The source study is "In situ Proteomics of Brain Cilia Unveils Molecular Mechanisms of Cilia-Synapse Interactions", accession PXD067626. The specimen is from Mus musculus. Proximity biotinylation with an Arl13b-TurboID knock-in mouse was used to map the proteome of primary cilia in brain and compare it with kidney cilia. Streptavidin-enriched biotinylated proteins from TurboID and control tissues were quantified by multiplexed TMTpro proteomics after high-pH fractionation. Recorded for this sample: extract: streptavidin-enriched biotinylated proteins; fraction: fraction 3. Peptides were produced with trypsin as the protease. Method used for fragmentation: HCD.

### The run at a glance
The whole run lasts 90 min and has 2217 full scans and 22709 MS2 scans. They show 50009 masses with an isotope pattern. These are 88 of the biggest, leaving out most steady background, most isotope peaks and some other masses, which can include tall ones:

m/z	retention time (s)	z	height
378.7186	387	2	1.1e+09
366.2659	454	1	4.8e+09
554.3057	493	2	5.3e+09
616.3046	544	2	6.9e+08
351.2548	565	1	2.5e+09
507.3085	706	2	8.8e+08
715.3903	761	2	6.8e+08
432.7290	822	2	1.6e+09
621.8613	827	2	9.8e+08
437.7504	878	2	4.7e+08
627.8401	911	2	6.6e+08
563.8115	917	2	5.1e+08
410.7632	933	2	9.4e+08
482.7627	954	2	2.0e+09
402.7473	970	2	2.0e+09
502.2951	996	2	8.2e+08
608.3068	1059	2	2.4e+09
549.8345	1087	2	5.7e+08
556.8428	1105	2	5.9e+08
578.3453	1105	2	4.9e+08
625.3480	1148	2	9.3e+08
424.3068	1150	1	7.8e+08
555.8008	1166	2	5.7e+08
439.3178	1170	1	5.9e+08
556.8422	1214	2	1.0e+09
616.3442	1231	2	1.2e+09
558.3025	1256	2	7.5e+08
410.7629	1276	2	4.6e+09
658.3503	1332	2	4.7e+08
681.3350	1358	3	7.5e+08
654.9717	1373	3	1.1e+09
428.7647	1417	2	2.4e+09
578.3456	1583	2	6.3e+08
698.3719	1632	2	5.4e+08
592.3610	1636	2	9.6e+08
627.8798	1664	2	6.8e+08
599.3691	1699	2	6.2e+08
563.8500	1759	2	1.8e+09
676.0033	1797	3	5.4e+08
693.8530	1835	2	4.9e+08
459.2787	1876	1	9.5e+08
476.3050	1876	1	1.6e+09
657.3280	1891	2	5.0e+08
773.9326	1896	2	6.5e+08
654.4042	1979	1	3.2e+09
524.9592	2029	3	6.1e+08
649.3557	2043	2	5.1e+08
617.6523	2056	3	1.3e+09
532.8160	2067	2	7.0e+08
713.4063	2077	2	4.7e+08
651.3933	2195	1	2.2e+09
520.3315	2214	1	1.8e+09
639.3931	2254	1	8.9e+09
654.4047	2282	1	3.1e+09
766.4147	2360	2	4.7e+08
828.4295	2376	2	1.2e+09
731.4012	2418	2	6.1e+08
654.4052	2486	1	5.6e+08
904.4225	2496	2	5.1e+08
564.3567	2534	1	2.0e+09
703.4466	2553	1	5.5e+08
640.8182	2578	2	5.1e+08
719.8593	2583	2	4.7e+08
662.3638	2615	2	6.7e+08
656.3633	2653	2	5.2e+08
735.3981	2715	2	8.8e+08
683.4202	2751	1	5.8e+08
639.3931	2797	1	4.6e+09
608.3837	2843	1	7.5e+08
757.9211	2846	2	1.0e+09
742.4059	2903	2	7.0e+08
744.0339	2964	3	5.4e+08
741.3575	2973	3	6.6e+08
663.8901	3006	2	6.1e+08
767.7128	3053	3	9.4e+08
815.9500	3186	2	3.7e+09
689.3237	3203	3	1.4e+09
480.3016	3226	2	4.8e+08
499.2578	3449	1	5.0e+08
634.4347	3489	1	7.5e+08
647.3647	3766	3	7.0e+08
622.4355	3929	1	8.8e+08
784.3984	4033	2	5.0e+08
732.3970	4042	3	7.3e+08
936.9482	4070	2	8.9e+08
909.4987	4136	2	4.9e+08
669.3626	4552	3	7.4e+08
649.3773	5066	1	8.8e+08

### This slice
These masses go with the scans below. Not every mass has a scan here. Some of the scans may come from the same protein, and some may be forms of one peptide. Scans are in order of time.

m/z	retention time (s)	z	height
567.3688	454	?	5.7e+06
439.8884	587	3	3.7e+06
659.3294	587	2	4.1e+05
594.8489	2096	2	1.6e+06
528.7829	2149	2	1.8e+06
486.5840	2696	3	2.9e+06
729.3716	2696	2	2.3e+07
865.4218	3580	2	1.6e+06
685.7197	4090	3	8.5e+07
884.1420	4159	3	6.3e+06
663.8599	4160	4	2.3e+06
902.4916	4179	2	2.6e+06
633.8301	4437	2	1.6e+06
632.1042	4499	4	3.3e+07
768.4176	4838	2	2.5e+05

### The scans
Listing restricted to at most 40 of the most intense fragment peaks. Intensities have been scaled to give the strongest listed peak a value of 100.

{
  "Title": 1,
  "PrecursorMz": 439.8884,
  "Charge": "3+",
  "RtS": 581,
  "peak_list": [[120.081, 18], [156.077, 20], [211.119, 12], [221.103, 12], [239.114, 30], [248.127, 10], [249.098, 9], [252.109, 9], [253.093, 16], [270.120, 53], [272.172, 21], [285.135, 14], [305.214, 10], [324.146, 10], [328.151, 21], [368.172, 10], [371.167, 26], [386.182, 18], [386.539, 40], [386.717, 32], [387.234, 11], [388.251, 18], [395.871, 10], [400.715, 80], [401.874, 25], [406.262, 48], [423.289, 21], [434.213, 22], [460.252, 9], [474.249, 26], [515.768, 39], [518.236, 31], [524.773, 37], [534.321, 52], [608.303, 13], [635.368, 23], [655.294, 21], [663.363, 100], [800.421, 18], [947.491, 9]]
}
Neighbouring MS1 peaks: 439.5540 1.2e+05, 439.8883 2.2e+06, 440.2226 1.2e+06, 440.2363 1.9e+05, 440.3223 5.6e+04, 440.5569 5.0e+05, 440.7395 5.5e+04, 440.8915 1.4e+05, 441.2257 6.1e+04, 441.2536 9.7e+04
Suggested sequence: [+304.2071]-TQEHFTHN, probability 99%
Source protein: Protein phosphatase 3 catalytic subunit alpha (Ppp3ca, P63328)
Assigned peaks:
b3: 663.363
b4 2+: 400.715
y2: 270.120
b2: 534.321
b1: 406.262
b6-H2O 2+: 515.768
b6 2+: 524.773
y4: 518.236
int TH: 239.114
b5 2+: 474.249
y3: 371.167
a3: 635.368
precursor-NH3 3+: 434.213
y5: 655.294
y5 2+: 328.151
imm F: 120.081
b4: 800.421
int HFT: 386.182
y2-NH3: 253.093
int HF: 285.135
int TH-H2O: 221.103
int TH-CO: 211.119
cleaved tag: 305.214
int HFT-H2O: 368.172
b5: 947.491
y2-H2O: 252.109

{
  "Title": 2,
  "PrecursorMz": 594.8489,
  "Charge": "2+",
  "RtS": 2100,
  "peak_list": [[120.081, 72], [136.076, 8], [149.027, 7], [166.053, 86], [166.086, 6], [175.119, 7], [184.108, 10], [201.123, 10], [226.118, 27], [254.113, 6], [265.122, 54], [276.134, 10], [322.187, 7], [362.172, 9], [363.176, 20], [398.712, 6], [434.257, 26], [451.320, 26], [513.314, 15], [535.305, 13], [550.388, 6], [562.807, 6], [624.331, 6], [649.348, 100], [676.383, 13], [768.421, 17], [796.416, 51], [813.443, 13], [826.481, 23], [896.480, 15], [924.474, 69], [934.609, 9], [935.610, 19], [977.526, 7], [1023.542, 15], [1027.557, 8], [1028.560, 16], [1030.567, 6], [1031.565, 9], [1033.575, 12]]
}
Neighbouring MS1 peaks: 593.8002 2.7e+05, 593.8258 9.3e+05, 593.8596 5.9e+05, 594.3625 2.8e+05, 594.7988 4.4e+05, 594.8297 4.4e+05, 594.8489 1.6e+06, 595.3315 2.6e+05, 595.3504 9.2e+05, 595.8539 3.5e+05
Suggested sequence: [+304.2071]-ELEPQLR, probability 80%; or another sequence or form, probability 20%
Source protein: Alpha-ketoglutarate-dependent dioxygenase alkB homolog 7, mitochondrial (Alkbh7, Q9D6Z0), if the peptide is right
Assigned peaks:
b1: 434.257
y4: 513.314
b3: 676.383
y1: 175.119

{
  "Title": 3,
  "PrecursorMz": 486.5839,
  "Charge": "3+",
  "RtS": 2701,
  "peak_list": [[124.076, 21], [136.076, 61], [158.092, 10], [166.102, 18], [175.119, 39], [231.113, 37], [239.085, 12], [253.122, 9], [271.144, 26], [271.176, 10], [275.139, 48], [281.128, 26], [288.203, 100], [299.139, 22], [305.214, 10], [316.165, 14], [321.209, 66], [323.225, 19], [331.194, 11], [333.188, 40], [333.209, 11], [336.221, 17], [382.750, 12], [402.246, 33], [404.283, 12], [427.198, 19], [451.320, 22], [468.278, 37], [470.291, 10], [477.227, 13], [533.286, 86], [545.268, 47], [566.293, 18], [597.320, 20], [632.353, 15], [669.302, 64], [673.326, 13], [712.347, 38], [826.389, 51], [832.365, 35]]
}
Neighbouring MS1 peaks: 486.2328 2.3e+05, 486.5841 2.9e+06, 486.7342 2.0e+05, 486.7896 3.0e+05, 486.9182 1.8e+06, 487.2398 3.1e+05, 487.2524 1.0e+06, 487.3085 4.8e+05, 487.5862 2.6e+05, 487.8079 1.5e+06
Suggested sequence: [+304.2071]-YEN[+0.9840]NVMNIR, probability 95%
Source protein: Protein phosphatase 3 catalytic subunit alpha (Ppp3ca, P63328) (or a close relative)
Assigned peaks:
y2: 288.203
y4: 533.286
imm Y: 136.076
b4: 826.389
y1: 175.119
b3: 712.347
b1: 468.278
y3: 402.246
b2: 597.320
y5: 632.353
y1-NH3: 158.092
cleaved tag: 305.214
y2-NH3: 271.176

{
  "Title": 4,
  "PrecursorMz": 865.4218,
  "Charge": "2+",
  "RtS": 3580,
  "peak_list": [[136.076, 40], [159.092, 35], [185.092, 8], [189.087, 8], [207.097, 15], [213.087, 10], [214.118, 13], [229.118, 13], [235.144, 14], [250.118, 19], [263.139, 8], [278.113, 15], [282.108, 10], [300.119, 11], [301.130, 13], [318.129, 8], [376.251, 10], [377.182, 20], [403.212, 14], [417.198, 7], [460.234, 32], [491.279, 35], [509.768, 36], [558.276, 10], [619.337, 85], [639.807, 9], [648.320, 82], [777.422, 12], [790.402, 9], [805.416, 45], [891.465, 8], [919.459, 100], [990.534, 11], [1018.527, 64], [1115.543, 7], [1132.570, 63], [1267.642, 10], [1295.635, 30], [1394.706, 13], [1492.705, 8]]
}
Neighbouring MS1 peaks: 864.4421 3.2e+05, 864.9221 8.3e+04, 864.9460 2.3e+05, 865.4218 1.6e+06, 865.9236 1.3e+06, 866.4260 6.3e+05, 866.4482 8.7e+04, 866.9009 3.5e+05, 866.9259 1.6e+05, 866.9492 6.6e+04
Suggested sequence: [+304.2071]-ADQWNVNYVETS, probability 99%
Source protein: Ras-related protein Ral-A (Rala, P63321)
Assigned peaks:
b5: 919.459
b3: 619.337
b6: 1018.527
b7: 1132.570
b4: 805.416
imm Y: 136.076
imm W: 159.092
b2: 491.279
b8: 1295.635
int VNY: 377.182
int NY-CO: 250.118
int NY: 278.113
y2: 207.097
int YV-CO: 235.144
b9: 1394.706
int VE: 229.118
int WN: 301.130
int NV: 214.118
a4: 777.422
a6: 990.534
b1: 376.251
a8: 1267.642
int YV: 263.139
y3-H2O: 318.129
y2-H2O: 189.087
a5: 891.465
y4-H2O: 417.198
b7-NH3: 1115.543

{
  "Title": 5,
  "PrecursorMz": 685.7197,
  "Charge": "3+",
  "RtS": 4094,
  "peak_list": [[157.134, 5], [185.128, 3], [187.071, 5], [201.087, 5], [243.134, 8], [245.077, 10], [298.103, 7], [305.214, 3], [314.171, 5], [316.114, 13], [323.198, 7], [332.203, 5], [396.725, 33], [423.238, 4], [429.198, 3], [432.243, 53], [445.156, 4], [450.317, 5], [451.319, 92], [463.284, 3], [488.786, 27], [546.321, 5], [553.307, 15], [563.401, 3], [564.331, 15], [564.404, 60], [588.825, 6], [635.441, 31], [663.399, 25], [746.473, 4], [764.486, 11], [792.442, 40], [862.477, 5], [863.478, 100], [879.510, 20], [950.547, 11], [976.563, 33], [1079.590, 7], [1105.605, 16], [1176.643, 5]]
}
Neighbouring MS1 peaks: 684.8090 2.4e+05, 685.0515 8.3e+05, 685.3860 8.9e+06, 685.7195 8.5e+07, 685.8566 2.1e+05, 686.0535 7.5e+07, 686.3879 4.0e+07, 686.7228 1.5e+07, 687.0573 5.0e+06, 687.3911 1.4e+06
Suggested sequence: [+304.2071]-SATVEAIEADEAIK[+304.2071], probability 99%
Source protein: Protein phosphatase 3 catalytic subunit alpha (Ppp3ca, P63328)
Assigned peaks:
b6: 863.478
y1: 451.319
y2: 564.404
b5: 792.442
b7: 976.563
y3: 635.441
b4: 663.399
y5: 879.510
b8: 1105.605
b3: 564.331
int EAD: 316.114
y4: 764.486
y6: 950.547
int DE: 245.077
int IE: 243.134
int EAD-H2O: 298.103
y7: 1079.590
int EA: 201.087
b3-H2O: 546.321
y5-NH3: 862.477
int AI-CO: 157.134
int EAI: 314.171
int AD: 187.071
b9: 1176.643
y4-H2O: 746.473
int EADE: 445.156
int AI: 185.128
int IEAD: 429.198
cleaved tag: 305.214
b2: 463.284

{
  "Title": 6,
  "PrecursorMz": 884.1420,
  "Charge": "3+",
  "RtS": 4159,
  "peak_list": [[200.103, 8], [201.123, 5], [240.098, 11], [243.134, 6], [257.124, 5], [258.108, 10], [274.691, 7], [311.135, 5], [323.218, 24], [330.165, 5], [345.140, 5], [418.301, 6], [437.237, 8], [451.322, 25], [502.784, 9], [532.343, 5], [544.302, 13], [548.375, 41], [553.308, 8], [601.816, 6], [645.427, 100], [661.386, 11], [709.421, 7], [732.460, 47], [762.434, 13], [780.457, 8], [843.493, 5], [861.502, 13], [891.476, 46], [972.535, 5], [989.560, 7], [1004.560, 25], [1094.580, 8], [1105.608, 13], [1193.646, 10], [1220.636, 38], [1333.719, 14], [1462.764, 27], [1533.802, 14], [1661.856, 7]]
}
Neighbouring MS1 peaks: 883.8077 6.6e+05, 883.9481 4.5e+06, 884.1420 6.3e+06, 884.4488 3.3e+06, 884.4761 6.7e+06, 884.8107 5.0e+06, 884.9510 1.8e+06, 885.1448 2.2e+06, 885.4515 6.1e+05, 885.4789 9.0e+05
Suggested sequence: [+304.2071]-LNETELTDLEAQQESPPK[+304.2071], probability 99%
Source protein: Zinc transporter ZIP10 (Slc39a10, Q6P5F6)
Assigned peaks:
y3: 645.427
y4: 732.460
b5: 891.476
y2: 548.375
b8: 1220.636
b10: 1462.764
b6: 1004.560
y1: 451.322
y3 2+: 323.218
b9: 1333.719
b11: 1533.802
y5: 861.502
b7: 1105.608
b4: 762.434
b3: 661.386
int QE-H2O: 240.098
int QE: 258.108
int AQ: 200.103
y6: 989.560
b12: 1661.856
y2 2+: 274.691
b1: 418.301
int EL: 243.134
int NET: 345.140
y6-NH3: 972.535
int QQ: 257.124
int LTD: 330.165
y5-H2O: 843.493
b2: 532.343

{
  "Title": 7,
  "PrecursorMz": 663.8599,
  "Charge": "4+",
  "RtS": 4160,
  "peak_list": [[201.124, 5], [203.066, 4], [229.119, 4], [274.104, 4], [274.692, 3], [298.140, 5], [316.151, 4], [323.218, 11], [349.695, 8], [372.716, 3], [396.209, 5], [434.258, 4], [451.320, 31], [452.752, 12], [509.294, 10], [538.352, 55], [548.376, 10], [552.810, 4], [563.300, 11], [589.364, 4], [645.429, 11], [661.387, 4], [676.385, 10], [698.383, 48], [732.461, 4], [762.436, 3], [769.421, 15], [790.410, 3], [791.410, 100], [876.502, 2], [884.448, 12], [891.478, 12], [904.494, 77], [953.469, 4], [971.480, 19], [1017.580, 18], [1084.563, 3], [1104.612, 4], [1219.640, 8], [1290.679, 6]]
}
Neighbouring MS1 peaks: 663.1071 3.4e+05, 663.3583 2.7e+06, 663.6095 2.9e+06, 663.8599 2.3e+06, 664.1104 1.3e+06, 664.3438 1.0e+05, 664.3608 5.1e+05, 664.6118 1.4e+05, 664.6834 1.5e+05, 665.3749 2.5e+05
Suggested sequence: [+304.2071]-LNETELTDLEAQQESPPK[+304.2071] at M+2, probability 90%
Source protein: Zinc transporter ZIP10 (Slc39a10, Q6P5F6)
Assigned peaks:
y1: 451.320
b5: 891.478
y3: 645.429
y3 2+: 323.218
y2: 548.376
y4: 732.461
b3: 661.387
b4: 762.436
y2 2+: 274.692

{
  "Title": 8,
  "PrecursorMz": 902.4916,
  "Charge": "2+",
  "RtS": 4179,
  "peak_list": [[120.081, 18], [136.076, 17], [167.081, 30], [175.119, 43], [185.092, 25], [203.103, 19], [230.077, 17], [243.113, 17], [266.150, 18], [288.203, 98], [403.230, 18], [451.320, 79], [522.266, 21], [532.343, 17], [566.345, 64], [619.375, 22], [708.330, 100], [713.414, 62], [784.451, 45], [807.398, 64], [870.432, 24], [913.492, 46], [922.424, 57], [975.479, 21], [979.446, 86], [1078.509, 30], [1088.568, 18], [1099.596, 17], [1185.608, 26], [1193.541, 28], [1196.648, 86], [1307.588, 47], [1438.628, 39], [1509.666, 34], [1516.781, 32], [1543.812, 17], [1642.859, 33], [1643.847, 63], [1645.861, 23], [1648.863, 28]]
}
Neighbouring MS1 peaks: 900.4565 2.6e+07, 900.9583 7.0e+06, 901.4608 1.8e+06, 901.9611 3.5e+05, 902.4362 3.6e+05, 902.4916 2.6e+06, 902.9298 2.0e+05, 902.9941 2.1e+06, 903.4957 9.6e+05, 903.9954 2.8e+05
Suggested sequence: [+304.2071]-GGLSPEINTLDDIR, probability 85%; or another sequence or form, probability 15%
Source protein: Protein phosphatase 3 catalytic subunit alpha (Ppp3ca, P63328)
Assigned peaks:
y2: 288.203
y1: 175.119
b12: 1516.781
y10: 1185.608
b4: 619.375
y9: 1088.568
y3: 403.230
b3: 532.343

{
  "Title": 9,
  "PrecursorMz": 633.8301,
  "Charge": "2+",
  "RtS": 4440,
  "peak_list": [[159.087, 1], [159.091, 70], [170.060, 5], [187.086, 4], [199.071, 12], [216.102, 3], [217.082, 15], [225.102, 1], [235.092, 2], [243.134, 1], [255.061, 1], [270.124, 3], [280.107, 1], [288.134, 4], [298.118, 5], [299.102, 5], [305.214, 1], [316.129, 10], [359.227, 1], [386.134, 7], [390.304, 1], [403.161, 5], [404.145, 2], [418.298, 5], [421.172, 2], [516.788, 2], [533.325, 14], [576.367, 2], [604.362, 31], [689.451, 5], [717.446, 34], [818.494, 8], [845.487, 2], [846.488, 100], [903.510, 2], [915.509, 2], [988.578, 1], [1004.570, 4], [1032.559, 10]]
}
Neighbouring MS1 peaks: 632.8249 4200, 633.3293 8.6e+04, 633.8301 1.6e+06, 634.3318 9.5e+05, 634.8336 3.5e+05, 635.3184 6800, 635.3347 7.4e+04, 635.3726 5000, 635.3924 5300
Suggested sequence: [+304.2071]-LDALEWES, probability 99%
Source protein: Golgi-specific brefeldin A-resistance guanine nucleotide exchange factor 1 (Gbf1, Q6DFZ1)
Assigned peaks:
b5: 846.488
imm W: 159.091
b4: 717.446
b3: 604.362
y2-H2O: 217.082
b2: 533.325
b6: 1032.559
int EW: 316.129
a5: 818.494
a4: 689.451
b1: 418.298
int EW-H2O: 298.118
y3-H2O: 403.161
a6: 1004.570
int EW-CO: 288.134
y2: 235.092
a3: 576.367
y3: 421.172
int LE: 243.134
cleaved tag: 305.214
a1: 390.304

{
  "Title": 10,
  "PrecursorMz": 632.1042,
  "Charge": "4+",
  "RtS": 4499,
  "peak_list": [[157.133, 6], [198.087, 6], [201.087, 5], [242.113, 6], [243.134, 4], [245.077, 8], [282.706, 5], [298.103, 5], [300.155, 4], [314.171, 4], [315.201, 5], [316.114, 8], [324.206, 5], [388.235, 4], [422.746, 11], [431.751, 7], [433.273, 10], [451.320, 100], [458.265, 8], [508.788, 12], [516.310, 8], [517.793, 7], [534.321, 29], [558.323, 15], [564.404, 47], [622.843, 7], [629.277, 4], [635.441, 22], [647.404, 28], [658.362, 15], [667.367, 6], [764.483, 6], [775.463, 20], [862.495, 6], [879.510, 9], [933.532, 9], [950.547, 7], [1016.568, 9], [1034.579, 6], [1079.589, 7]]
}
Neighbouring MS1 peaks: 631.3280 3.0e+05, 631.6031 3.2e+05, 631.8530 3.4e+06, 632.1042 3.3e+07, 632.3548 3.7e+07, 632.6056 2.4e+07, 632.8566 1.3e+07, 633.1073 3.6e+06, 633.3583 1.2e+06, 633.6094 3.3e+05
Compared with scan 5, this peptide measures about 470.25 Da heavier. Recurring here: that scan's y1, y2, y3, y4, y5, y6 and y7. Moved by the same mass: that scan's b2 to 933.532 (b6 here), b3 to 1034.579 (b7 here).
Suggested sequence: [+304.2071]-QTLQSATVEAIEADEAIK[+304.2071], probability 99%
Source protein: Protein phosphatase 3 catalytic subunit alpha (Ppp3ca, P63328)
Assigned peaks:
y1: 451.320
y2: 564.404
b2: 534.321
b3: 647.404
y3: 635.441
b4: 775.463
b1: 433.273
b7-H2O: 1016.568
b6: 933.532
y5: 879.510
int EAD: 316.114
b2-H2O: 516.310
int DE: 245.077
y6: 950.547
y7: 1079.589
b7: 1034.579
y4: 764.483
b5: 862.495
int EA: 201.087
y2 2+: 282.706
int EAD-H2O: 298.103
int VEA: 300.155
int IE: 243.134
int EAI: 314.171

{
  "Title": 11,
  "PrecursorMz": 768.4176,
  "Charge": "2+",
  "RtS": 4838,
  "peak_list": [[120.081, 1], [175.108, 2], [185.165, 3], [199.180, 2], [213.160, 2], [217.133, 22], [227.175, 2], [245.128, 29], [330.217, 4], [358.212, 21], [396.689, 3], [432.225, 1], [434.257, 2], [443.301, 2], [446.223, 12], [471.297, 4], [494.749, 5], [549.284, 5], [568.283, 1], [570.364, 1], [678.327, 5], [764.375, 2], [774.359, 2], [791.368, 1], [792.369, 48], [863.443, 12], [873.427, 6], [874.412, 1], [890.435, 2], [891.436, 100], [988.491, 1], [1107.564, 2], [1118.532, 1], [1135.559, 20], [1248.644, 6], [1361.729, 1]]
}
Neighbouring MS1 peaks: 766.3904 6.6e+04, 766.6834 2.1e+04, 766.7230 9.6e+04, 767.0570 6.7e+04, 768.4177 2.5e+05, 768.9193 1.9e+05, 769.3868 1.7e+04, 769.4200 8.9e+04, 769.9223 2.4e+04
Suggested sequence: [+304.2071]-EDENVPFLLVG, probability 99%
Source protein: Ras-related protein Ral-A (Rala, P63321)
Assigned peaks:
b5: 891.436
b4: 792.369
int PF: 245.128
int PF-CO: 217.133
int PFL: 358.212
b7: 1135.559
a5: 863.443
b8: 1248.644
b5-H2O: 873.427
b2: 549.284
b3: 678.327
int PFLL: 471.297
int LV-CO: 185.165
a4: 764.375
int LV: 213.160
a7: 1107.564
y2: 175.108
int LL: 227.175
b1: 434.257
int LL-CO: 199.180
b4-H2O: 774.359
int PFLLV: 570.364
b5-NH3: 874.412
imm F: 120.081
b7-NH3: 1118.532
b6: 988.491
b9: 1361.729

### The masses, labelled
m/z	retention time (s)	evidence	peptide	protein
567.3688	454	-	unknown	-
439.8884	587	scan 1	[+304.2071]-TQEHFTHN	Ppp3ca
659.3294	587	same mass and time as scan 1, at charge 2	[+304.2071]-TQEHFTHN	Ppp3ca
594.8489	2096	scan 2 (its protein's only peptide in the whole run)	[+304.2071]-ELEPQLR (uncertain)	Alkbh7, if the peptide is right (rests on one peptide)
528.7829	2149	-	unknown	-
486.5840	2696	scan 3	[+304.2071]-YEN[+0.9840]NVMNIR	Ppp3ca (or a close relative)
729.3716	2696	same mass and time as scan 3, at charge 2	[+304.2071]-YEN[+0.9840]NVMNIR	Ppp3ca (or a close relative)
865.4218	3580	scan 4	[+304.2071]-ADQWNVNYVETS	Rala
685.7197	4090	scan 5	[+304.2071]-SATVEAIEADEAIK[+304.2071]	Ppp3ca
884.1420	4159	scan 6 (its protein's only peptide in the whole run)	[+304.2071]-LNETELTDLEAQQESPPK[+304.2071]	Slc39a10 (rests on one peptide)
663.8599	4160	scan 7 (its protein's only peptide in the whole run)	[+304.2071]-LNETELTDLEAQQESPPK[+304.2071] at M+2	Slc39a10 (rests on one peptide)
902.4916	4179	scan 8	[+304.2071]-GGLSPEINTLDDIR	Ppp3ca
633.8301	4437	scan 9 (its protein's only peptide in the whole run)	[+304.2071]-LDALEWES	Gbf1 (rests on one peptide)
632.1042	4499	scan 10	[+304.2071]-QTLQSATVEAIEADEAIK[+304.2071]	Ppp3ca
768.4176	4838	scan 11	[+304.2071]-EDENVPFLLVG	Rala

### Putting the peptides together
- Scans 1, 3, 5, 8 and 10: 5 peptides of Protein phosphatase 3 catalytic subunit alpha (Ppp3ca, P63328). These scans cover residues 200-213, 244-251, 324-332 and 442-459 of its 521 residues. 1 of the peptides could also come from a close relative.
- Scans 4 and 11: 2 peptides of Ras-related protein Ral-A (Rala, P63321). These scans cover residues 116-126 and 146-157 of its 206 residues.